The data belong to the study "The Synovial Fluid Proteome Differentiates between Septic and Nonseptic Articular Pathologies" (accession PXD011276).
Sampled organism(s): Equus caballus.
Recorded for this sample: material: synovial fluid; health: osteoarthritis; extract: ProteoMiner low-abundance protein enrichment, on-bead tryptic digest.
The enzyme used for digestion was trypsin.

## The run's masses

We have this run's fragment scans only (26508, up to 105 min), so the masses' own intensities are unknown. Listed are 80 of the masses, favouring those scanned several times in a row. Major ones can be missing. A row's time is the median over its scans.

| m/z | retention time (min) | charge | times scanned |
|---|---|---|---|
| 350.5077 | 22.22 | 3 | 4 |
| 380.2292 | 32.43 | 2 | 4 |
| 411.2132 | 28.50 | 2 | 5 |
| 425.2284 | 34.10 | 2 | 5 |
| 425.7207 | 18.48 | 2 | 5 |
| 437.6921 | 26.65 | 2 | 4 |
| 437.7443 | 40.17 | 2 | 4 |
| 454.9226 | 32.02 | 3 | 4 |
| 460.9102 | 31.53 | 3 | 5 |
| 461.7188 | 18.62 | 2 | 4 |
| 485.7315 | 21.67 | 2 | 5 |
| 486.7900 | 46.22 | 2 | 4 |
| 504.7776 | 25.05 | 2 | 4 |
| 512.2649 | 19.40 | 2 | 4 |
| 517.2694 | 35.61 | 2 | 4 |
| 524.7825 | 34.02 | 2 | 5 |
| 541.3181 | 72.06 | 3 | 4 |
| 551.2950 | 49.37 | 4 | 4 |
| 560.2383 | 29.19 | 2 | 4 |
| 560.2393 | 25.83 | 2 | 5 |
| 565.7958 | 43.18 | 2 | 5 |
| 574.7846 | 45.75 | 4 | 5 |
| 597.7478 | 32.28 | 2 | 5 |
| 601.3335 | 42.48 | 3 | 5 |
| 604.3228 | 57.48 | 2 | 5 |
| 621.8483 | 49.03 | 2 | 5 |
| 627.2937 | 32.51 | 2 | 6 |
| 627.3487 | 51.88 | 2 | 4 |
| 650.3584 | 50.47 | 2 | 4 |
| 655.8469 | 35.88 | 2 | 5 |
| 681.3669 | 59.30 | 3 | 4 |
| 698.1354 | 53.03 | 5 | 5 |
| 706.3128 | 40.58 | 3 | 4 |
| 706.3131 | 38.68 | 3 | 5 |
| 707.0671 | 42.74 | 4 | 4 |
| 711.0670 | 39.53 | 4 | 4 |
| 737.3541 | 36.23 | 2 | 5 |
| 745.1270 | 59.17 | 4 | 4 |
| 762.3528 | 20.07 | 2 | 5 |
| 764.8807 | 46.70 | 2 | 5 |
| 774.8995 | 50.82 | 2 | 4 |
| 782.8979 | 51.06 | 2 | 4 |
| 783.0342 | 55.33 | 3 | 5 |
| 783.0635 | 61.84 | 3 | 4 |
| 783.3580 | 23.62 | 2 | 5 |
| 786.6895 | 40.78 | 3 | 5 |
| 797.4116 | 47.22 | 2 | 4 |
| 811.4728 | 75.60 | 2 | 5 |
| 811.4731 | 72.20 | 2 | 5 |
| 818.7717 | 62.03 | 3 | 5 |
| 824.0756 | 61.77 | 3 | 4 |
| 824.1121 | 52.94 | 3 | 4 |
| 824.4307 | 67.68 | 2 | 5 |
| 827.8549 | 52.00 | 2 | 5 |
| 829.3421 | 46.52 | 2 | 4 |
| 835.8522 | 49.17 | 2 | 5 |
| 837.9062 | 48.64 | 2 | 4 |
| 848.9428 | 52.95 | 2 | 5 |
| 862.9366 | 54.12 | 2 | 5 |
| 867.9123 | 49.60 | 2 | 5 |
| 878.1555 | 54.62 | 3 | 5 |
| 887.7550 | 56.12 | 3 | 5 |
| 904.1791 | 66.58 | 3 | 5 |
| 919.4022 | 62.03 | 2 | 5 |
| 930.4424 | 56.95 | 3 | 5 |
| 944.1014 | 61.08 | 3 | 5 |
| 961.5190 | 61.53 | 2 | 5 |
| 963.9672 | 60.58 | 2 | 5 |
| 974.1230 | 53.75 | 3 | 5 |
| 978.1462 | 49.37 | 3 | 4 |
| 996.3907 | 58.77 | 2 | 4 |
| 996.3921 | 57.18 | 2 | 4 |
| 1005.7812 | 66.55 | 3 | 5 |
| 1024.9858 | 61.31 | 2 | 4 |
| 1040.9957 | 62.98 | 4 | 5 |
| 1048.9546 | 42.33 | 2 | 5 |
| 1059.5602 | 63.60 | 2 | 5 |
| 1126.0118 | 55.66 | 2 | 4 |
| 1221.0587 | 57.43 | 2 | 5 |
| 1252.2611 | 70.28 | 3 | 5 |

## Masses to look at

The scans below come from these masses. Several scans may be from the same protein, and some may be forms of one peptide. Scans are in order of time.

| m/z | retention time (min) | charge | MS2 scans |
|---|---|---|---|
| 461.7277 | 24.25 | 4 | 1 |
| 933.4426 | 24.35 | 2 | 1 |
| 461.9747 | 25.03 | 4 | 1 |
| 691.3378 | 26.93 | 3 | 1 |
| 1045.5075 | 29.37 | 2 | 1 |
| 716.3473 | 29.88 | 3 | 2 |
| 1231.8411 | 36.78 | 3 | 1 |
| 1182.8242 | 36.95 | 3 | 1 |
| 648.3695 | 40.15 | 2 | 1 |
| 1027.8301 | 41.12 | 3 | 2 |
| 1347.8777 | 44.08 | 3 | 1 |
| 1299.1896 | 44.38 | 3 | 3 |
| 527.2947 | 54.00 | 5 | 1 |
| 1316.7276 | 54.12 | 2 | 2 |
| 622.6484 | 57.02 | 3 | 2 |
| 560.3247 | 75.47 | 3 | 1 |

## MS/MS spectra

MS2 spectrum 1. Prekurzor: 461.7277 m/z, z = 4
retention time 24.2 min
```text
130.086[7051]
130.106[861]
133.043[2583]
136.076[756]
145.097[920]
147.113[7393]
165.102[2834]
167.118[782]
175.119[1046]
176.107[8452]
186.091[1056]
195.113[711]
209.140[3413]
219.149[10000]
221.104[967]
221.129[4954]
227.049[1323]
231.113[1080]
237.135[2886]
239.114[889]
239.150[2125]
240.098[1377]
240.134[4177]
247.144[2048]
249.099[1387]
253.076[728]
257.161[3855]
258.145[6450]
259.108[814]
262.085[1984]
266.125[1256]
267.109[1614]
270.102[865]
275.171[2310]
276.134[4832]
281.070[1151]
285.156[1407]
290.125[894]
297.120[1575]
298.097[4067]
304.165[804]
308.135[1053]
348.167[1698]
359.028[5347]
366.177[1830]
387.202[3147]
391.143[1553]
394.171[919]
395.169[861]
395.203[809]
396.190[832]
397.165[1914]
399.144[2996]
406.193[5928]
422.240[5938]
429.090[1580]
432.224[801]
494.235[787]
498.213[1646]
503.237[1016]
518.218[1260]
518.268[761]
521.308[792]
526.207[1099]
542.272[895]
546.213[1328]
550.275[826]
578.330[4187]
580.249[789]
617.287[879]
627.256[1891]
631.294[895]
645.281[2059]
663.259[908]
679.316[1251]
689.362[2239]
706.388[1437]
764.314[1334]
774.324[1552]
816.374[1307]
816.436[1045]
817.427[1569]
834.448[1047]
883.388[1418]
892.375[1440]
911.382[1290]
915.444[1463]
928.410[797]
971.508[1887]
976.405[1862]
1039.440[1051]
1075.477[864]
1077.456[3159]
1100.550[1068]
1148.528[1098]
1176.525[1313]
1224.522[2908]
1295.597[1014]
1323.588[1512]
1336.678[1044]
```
Peak assignments:
130.086	y(1)-NH3
133.043	immonium C(cam)
147.113	y(1)
219.149	a(2)
247.144	b(2)
257.161	y(2)-H2O
258.145	y(2)-NH3
275.171	y(2)
285.156	int. QGV
304.165	int. GVF
348.167	int. HVE-H2O
366.177	int. HVE
395.169	int. EHQ
397.165	int. C(cam)HV
399.144	int. TC(cam)H
422.240	y(3)
432.224	int. QGVF
494.235	int. VEHQ
498.213	int. TC(cam)HV
503.237	int. HVEH
521.308	y(4)
526.207	int. C(cam)HVE
546.213	int. FTC(cam)H
578.330	y(5)
617.287	a(5)
645.281	b(5)
689.362	y(6)-NH3
706.388	y(6)
817.427	y(7)-NH3
834.448	y(7)
971.508	y(8)
1100.550	y(9)
1295.597	a(11)
1323.588	b(11)
1336.678	y(11)
Interpretation: VFTC(cam)HVEHQQGVFQK (0.99)

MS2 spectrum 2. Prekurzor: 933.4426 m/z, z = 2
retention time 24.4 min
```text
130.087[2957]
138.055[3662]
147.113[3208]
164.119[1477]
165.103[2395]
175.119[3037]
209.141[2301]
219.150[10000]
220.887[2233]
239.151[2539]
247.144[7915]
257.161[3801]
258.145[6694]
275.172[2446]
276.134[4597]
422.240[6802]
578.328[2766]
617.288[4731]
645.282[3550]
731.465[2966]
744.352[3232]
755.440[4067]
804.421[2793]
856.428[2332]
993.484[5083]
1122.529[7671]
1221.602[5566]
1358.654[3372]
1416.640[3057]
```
Peak assignments: no assignments
Interpretation: unknown

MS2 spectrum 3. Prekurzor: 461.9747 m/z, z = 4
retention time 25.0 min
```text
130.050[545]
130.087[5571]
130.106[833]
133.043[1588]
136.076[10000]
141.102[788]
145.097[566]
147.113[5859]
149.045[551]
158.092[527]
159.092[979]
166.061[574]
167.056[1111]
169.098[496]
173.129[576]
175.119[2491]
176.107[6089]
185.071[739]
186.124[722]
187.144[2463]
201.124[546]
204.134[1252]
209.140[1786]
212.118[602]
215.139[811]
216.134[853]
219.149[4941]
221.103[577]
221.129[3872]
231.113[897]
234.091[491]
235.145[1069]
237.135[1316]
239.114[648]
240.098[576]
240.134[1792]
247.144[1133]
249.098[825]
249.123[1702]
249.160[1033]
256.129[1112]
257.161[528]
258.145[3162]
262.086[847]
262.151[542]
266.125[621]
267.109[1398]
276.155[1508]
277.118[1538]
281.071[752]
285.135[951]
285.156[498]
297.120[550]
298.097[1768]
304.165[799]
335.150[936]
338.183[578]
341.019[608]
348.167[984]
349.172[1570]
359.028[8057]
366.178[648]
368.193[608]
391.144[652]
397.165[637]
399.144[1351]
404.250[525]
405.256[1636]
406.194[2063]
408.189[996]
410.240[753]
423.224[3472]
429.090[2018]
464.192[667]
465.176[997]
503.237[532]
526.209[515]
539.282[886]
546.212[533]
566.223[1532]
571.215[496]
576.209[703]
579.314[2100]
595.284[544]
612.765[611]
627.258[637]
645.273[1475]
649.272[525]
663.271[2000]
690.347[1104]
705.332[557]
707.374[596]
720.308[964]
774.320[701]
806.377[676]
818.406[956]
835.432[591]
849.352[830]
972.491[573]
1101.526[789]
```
Against scan 1, this peptide measures about 0.99 Da heavier. The peaks in common include scan 1's b(2) and y(1). Moved by the same mass: scan 1's y(2) to 276.155, y(3) to 423.224, y(5) to 579.314, y(6) to 707.374, y(7) to 835.432.
Peak assignments:
130.087	y(1)-NH3
133.043	immonium C(cam)
147.113	y(1)
212.118	y(3)^2+
219.149	a(2)
247.144	b(2)
258.145	y(2)-H2O
276.155	y(2)
285.156	int. QGV
304.165	int. GVF
348.167	int. HVE-H2O
366.178	int. HVE
397.165	int. C(cam)HV
399.144	int. TC(cam)H
406.194	y(3)-NH3
423.224	y(3)
503.237	int. HVEH
526.209	int. C(cam)HVE
546.212	int. FTC(cam)H
579.314	y(5)
690.347	y(6)-NH3
707.374	y(6)
818.406	y(7)-NH3
835.432	y(7)
972.491	y(8)
1101.526	y(9)
Interpretation: VFTC(cam)HVEHQQGVFQ(deam)K (0.98)

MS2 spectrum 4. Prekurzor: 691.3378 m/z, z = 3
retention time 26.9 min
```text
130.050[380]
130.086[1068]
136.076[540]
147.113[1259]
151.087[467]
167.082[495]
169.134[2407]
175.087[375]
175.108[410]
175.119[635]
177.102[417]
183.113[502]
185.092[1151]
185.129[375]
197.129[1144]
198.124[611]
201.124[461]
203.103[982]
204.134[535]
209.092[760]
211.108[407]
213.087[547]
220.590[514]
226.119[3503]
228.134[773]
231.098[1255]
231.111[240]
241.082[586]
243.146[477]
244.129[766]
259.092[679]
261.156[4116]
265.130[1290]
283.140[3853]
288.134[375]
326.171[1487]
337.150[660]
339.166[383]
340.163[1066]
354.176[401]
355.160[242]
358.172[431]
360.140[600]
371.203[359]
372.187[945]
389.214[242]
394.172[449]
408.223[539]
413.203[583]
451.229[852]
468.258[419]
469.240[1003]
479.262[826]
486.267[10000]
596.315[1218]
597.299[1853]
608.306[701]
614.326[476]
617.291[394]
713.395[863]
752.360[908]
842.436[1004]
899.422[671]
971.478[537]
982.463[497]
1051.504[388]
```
Peak assignments:
130.086	y(1)-NH3
147.113	y(1)
169.134	int. PV-CO
175.108	int. TT-CO
185.092	int. TT-H2O
197.129	int. PV
198.124	int. QP-CO
203.103	int. TT
213.087	int. TE-H2O
226.119	int. QP
228.134	int. VQ
231.098	int. TE
241.082	int. EE-H2O
243.146	y(2)-H2O
244.129	y(2)-NH3
259.092	int. EE
261.156	y(2)
265.130	b(3)-H2O
283.140	b(3)
326.171	int. PVE
339.166	b(7)-H2O^2+
340.163	int. PQN
354.176	int. QPQ
360.140	int. TEE
371.203	y(3)-H2O
372.187	y(3)-NH3
389.214	y(3)
413.203	int. PVES
468.258	y(4)-H2O
469.240	y(4)-NH3
479.262	b(5)
486.267	y(4)
597.299	y(5)-NH3
608.306	b(6)
614.326	y(5)
617.291	int. PVESGF
713.395	y(6)
752.360	b(8)
842.436	y(7)
899.422	b(9)
971.478	y(8)
982.463	b(10)-H2O
Interpretation: D(-h2o)GKPVESGFTTEEVQPQNK (0.80)

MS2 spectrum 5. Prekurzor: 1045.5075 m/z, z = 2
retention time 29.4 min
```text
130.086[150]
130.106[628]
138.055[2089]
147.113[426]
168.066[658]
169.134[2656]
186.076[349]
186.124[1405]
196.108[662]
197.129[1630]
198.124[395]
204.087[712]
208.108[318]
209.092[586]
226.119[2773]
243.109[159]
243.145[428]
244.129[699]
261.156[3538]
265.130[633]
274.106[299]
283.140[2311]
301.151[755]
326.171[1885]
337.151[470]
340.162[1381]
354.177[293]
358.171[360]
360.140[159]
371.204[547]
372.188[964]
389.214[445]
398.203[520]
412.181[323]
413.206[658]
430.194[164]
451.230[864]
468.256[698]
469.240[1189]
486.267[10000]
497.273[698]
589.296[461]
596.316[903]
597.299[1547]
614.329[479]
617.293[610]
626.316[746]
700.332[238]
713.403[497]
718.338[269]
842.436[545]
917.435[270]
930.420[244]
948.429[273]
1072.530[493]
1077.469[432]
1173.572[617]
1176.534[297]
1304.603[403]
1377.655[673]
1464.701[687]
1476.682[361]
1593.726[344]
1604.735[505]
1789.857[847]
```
Peak assignments:
130.086	y(1)-NH3
147.113	y(1)
169.134	int. PV-CO
186.124	int. GK
197.129	int. PV
198.124	int. QP-CO
226.119	int. QP
243.109	int. QN
243.145	y(2)-H2O
244.129	y(2)-NH3
261.156	y(2)
283.140	b(3)-H2O
301.151	b(3)
326.171	int. PVE
340.162	int. PQN
354.177	int. QPQ
360.140	int. TEE
371.204	y(3)-H2O
372.188	y(3)-NH3
389.214	y(3)
398.203	b(4)
413.206	int. PVES
468.256	y(4)-H2O
469.240	y(4)-NH3
486.267	y(4)
497.273	b(5)
597.299	y(5)-NH3
614.329	y(5)
617.293	int. PVESGF
626.316	b(6)
713.403	y(6)
842.436	y(7)
917.435	b(9)
1072.530	y(9)
1173.572	y(10)
1377.655	y(12)
1464.701	y(13)
1476.682	b(14)
1593.726	y(14)
1604.735	b(15)
1789.857	y(16)
Interpretation: DGKPVESGFTTEEVQPQNK (0.98)

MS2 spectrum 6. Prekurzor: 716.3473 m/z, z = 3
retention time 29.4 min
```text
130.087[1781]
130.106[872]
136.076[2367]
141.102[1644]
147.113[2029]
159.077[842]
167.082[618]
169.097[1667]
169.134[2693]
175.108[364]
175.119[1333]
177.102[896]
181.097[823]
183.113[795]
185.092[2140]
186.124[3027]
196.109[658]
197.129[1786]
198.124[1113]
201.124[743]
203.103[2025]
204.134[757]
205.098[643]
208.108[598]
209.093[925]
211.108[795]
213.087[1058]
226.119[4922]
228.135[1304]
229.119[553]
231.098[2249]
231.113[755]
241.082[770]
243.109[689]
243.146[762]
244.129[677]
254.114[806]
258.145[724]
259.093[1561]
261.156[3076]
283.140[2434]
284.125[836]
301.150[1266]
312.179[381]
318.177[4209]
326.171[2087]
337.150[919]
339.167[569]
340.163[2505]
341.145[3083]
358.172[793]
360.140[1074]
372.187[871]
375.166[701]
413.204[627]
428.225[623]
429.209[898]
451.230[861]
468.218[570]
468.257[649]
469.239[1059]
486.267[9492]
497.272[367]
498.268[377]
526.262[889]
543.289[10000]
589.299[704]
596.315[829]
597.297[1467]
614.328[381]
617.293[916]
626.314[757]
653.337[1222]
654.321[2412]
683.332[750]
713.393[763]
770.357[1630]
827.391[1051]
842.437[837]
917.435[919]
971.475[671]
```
Peak assignments:
130.087	y(1)-NH3
147.113	y(1)
243.146	y(2)-H2O
244.129	y(2)-NH3
261.156	y(2)
326.171	int. PVE
340.163	b(3)-H2O
341.145	b(3)-NH3
358.172	b(3)
360.140	int. TEE
372.187	y(3)-NH3
413.204	y(7)-NH3^2+
468.218	int. QPQN
468.257	y(4)-H2O
469.239	y(4)-NH3
486.267	y(4)
597.297	y(5)-NH3
614.328	y(5)
617.293	int. PVESGF
683.332	b(6)
713.393	y(6)
827.391	b(8)
842.437	y(7)
971.475	y(8)
Interpretation: (cam)-DGKPVESGFTTEEVQPQNK (0.35); alternatively DGKPVE(cam)SGFTTEEVQPQNK (0.25)
Localization is not certain.

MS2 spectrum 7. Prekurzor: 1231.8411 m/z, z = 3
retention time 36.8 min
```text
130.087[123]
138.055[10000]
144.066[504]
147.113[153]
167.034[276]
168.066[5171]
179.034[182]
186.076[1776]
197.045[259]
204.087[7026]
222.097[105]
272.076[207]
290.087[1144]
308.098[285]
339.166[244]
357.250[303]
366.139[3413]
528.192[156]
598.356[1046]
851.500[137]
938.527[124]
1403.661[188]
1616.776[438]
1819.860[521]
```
Peak assignments:
130.087	y(1)-NH3
138.055	oxonium HexNAc fragment
144.066	oxonium HexNAc fragment
147.113	y(1)
168.066	oxonium HexNAc-2H2O
186.076	oxonium HexNAc-H2O
204.087	oxonium HexNAc
290.087	oxonium NeuGc-H2O
308.098	oxonium NeuGc
357.250	y(3)
366.139	oxonium HexHexNAc
528.192	oxonium Hex2HexNAc
851.500	y(8)
938.527	y(9)
1403.661	y(13)
1616.776	Y0
1819.860	Y1
Interpretation: N(HexNAc4Hex4NeuGc2)VSSMC(cam)SPNSPVPIK with an M+2 precursor (0.90)

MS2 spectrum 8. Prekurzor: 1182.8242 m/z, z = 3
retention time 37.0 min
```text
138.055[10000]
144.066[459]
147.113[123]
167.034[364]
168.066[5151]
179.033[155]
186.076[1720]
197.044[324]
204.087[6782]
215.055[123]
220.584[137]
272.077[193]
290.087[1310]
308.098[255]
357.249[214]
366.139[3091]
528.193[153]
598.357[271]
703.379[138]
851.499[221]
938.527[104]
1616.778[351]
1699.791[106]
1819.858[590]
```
Peak assignments:
138.055	oxonium HexNAc fragment
144.066	oxonium HexNAc fragment
147.113	y(1)
168.066	oxonium HexNAc-2H2O
186.076	oxonium HexNAc-H2O
204.087	oxonium HexNAc
290.087	oxonium NeuGc-H2O
308.098	oxonium NeuGc
357.249	y(3)
366.139	oxonium HexHexNAc
528.193	oxonium Hex2HexNAc
851.499	y(8)
938.527	y(9)
1616.778	Y0
1819.858	Y1
Interpretation: N(HexNAc4Hex5NeuGc1)VSSMC(cam)SPNSPVPIK (0.90)

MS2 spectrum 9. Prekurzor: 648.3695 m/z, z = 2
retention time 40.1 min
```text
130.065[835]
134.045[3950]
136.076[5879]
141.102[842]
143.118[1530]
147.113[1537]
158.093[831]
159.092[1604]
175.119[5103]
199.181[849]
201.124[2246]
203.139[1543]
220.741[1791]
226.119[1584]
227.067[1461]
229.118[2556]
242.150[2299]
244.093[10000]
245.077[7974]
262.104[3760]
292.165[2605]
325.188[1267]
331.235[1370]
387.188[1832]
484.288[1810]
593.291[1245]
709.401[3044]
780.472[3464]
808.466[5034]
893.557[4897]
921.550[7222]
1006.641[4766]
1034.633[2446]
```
Peak assignments:
134.045	y(1)
201.124	a(2)
226.119	int. PQ
229.118	b(2)
242.150	int. IQ
244.093	y(2)-H2O
245.077	y(2)-NH3
262.104	y(2)
325.188	int. PQV
484.288	b(4)
709.401	b(6)
780.472	a(7)
808.466	b(7)
893.557	a(8)
921.550	b(8)
1006.641	a(9)
1034.633	b(9)
Interpretation: VEVRPQVLIQD (0.99)

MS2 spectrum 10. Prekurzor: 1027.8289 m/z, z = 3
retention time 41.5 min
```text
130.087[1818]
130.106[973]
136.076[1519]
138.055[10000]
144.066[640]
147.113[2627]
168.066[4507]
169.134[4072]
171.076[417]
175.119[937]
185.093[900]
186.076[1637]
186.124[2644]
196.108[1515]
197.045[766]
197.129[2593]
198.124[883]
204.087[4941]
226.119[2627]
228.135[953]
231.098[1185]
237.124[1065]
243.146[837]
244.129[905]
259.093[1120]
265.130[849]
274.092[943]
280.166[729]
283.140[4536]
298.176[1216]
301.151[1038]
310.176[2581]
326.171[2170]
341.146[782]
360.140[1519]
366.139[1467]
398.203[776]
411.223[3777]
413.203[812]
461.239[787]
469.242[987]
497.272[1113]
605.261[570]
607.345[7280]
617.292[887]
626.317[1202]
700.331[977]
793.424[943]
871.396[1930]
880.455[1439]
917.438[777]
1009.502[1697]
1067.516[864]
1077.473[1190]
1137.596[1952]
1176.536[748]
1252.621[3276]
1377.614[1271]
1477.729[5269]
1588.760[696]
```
Compared with scan 5, this peptide measures about 991.46 Da heavier. Shared peaks include that scan's b(3), b(4), b(5), b(6), b(9) and y(1). Moved by the same mass: that scan's y(2) to 1252.621 (y(10) here), y(4) to 1477.729 (y(12) here).
Peak assignments:
130.087	y(1)-NH3
136.076	immonium Y
147.113	y(1)
169.134	int. PV-CO
186.124	int. GK
197.129	int. PV
198.124	int. QP-CO
226.119	int. QP
228.135	int. VQ
231.098	int. TE
244.129	int. N(deam)K
259.093	int. EE
280.166	int. PVT-H2O
283.140	b(3)-H2O
298.176	int. PVT
301.151	b(3)
310.176	y(2)
326.171	int. PVE
341.146	int. PQN(deam)
360.140	int. TEE
398.203	b(4)
411.223	y(3)
413.203	int. PVES
461.239	int. PVTY
469.242	int. PQN(deam)K
497.272	b(5)
607.345	y(5)
617.292	int. PVESGF
626.317	b(6)
793.424	y(6)
880.455	y(7)
917.438	b(9)
1009.502	y(8)
1137.596	y(9)
1252.621	y(10)
1377.614	b(13)
1477.729	y(12)
1588.760	y(13)-NH3
Interpretation: DGKPVESGFTTEEVQPQN(deam)KESWPVTYK (0.90)

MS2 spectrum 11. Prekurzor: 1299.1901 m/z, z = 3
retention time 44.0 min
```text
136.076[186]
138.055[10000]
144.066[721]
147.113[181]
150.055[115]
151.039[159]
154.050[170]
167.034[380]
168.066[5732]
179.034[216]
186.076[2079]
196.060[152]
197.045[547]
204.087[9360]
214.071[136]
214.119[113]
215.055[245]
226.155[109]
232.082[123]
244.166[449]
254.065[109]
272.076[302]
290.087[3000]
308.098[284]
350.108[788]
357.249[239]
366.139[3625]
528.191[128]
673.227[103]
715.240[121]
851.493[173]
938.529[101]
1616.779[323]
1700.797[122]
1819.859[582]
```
Peak assignments:
138.055	oxonium HexNAc fragment
144.066	oxonium HexNAc fragment
147.113	y(1)
168.066	oxonium HexNAc-2H2O
186.076	oxonium HexNAc-H2O
204.087	oxonium HexNAc
214.119	b(2)
290.087	oxonium NeuGc-H2O
308.098	oxonium NeuGc
357.249	y(3)
366.139	oxonium HexHexNAc
528.191	oxonium Hex2HexNAc
851.493	y(8)
938.529	y(9)
1616.779	Y0
1819.859	Y1
Interpretation: N(HexNAc5Hex4NeuGc2)VSSMC(cam)SPNSPVPIK with an M+1 precursor (0.90)

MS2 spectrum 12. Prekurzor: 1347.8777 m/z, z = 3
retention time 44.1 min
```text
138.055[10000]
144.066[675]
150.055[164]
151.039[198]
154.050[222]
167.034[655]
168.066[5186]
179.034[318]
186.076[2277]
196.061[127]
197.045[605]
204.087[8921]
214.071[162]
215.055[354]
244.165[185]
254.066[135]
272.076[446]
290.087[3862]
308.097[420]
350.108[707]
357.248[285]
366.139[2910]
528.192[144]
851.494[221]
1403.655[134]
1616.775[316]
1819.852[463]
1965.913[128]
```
Peak assignments:
138.055	oxonium HexNAc fragment
144.066	oxonium HexNAc fragment
168.066	oxonium HexNAc-2H2O
186.076	oxonium HexNAc-H2O
204.087	oxonium HexNAc
290.087	oxonium NeuGc-H2O
308.097	oxonium NeuGc
357.248	y(3)
366.139	oxonium HexHexNAc
528.192	oxonium Hex2HexNAc
851.494	y(8)
1403.655	y(13)
1616.775	Y0
1819.852	Y1
1965.913	Y1+Fuc
Interpretation: N(HexNAc5Hex4Fuc1NeuGc2)VSSMC(cam)SPNSPVPIK with an M+1 precursor (0.90)

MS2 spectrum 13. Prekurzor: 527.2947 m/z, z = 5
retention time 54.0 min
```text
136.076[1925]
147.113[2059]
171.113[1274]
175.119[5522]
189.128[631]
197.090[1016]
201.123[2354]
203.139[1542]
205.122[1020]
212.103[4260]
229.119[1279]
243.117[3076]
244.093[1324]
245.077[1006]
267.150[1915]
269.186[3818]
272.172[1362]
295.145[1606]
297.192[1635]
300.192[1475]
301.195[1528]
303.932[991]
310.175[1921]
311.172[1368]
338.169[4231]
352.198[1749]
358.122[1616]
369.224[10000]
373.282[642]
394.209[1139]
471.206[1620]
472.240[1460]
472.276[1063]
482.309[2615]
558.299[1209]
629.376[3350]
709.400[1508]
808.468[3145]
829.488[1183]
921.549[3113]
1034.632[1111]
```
Relative to scan 9, the neutral mass is about 1336.71 Da heavier. The peaks in common include scan 9's b(2), b(6), b(7), b(8) and b(9).
Peak assignments:
175.119	y(1)
201.123	a(2)
212.103	int. PN
229.119	b(2)
244.093	int. QD
245.077	int. DE
272.172	y(2)
300.192	a(3)
310.175	b(3)-H2O
311.172	int. PNV
352.198	y(3)-NH3
369.224	y(3)
482.309	y(4)
629.376	y(5)
709.400	b(6)
808.468	b(7)
829.488	y(7)
921.549	b(8)
1034.632	b(9)
Interpretation: VEVRPQVLIQDESPNVTVFIPPR (0.99)

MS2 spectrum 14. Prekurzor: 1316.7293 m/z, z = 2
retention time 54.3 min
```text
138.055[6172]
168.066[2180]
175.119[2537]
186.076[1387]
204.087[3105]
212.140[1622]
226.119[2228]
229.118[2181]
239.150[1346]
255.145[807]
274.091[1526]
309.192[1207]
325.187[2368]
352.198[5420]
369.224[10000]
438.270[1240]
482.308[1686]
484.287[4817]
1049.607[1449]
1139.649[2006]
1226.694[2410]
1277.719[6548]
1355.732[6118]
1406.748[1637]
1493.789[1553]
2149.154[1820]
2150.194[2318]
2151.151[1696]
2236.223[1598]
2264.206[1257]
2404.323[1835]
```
The same neutral mass as scan 13, in a different charge state and at about the same time. Recurring here: that scan's b(2), y(1), y(3) and y(4).
Peak assignments:
175.119	y(1)
226.119	int. PQ
229.118	b(2)
255.145	y(2)-NH3
325.187	int. PQV
352.198	y(3)-NH3
369.224	y(3)
438.270	int. PQVL
482.308	y(4)
484.287	b(4)
1139.649	y(10)
1226.694	y(11)
1277.719	b(11)
1355.732	y(12)
1406.748	b(12)
1493.789	b(13)
2149.154	y(19)
2151.151	b(19)
2236.223	a(20)
2264.206	b(20)
2404.323	y(21)
Interpretation: VEVRPQVLIQDESPNVTVFIPPR (0.90)

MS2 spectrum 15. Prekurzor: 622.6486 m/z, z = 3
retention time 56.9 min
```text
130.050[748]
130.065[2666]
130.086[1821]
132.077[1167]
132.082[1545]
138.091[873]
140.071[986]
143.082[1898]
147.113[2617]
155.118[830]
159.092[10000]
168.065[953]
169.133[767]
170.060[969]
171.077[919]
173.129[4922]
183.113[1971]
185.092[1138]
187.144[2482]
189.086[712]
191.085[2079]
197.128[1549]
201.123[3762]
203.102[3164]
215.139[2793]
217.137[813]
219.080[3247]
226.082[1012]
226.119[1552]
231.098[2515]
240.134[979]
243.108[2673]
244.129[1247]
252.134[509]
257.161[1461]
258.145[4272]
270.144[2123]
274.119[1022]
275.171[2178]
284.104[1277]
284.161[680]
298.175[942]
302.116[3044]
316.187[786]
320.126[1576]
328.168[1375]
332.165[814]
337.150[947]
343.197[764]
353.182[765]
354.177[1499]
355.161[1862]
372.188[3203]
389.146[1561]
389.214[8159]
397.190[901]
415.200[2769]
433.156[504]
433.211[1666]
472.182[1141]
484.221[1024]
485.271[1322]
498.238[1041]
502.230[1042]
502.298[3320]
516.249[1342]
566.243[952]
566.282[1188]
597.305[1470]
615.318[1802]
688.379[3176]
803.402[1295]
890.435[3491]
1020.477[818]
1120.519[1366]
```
Peak assignments:
130.086	y(1)-NH3
138.091	y(2)^2+
147.113	y(1)
159.092	immonium W
171.077	int. TS-H2O
173.129	a(2)
183.113	b(2)-H2O
187.144	int. LT-CO
189.086	int. TS
191.085	int. SM-CO
197.128	int. LT-H2O
201.123	b(2)
203.102	int. TE-CO
215.139	int. LT
219.080	int. SM
231.098	int. TE
243.108	int. NQ
257.161	y(2)-H2O
258.145	y(2)-NH3
270.144	b(3)-H2O
274.119	int. DW-CO
275.171	y(2)
298.175	int. TIT-H2O
302.116	int. DW
316.187	int. TIT
320.126	int. TSM
332.165	int. SML
372.188	y(3)-NH3
389.146	int. SDW
389.214	y(3)
415.200	int. DWL
433.156	int. TESD
433.211	int. TSML
485.271	y(4)-NH3
502.230	int. SDWL
502.298	y(4)
615.318	b(6)-H2O
688.379	y(5)
803.402	y(6)
890.435	y(7)
1120.519	y(9)
Interpretation: VTSMLTITESDWLNQK (0.99)

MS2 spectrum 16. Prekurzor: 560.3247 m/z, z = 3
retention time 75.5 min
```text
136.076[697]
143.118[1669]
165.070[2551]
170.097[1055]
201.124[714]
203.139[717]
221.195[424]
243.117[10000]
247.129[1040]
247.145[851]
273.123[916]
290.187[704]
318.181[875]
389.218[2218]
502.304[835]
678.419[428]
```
Peak assignments:
143.118	a(1)
290.187	a(2)
318.181	b(2)
389.218	b(3)
502.304	b(4)
678.419	y(6)
Interpretation: (cam)-IFAIPPSFAGIFLTK (0.40)

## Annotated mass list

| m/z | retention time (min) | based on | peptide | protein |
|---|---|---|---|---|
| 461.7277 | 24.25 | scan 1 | VFTC(cam)HVEHQQGVFQK | IGHM |
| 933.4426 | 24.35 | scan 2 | no label | - |
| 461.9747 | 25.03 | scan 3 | VFTC(cam)HVEHQQGVFQ(deam)K | IGHM |
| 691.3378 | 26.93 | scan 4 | D(-h2o)GKPVESGFTTEEVQPQNK (uncertain) | IGHM, if the peptide is right |
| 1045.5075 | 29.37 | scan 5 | DGKPVESGFTTEEVQPQNK | IGHM |
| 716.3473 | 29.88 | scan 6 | (cam)-DGKPVESGFTTEEVQPQNK (only a guess) | IGHM, if the peptide is right |
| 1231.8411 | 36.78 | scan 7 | N(HexNAc4Hex4NeuGc2)VSSMC(cam)SPNSPVPIK with an M+2 precursor | IGHM |
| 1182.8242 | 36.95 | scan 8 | N(HexNAc4Hex5NeuGc1)VSSMC(cam)SPNSPVPIK | IGHM |
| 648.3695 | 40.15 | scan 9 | VEVRPQVLIQD | IGHM |
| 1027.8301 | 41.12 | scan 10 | DGKPVESGFTTEEVQPQN(deam)KESWPVTYK | IGHM |
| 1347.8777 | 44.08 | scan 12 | N(HexNAc5Hex4Fuc1NeuGc2)VSSMC(cam)SPNSPVPIK with an M+1 precursor | IGHM |
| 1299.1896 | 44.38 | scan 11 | N(HexNAc5Hex4NeuGc2)VSSMC(cam)SPNSPVPIK with an M+1 precursor | IGHM |
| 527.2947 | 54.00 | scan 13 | VEVRPQVLIQDESPNVTVFIPPR | IGHM |
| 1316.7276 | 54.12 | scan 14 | VEVRPQVLIQDESPNVTVFIPPR | IGHM |
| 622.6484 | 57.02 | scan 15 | VTSMLTITESDWLNQK | IGHM |
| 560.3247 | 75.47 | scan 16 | (cam)-IFAIPPSFAGIFLTK (only a guess) | IGHM, if the peptide is right |

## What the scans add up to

- Scans 1, 3, 5, 7, 8, 9, 10, 11, 12, 13, 14 and 15: 7 peptides of Ig mu chain C region (IGHM, A0A3Q2H908). These scans cover residues 224-246 and 278-350 of its 601 residues. Scans 4, 6 and 16 may belong here too.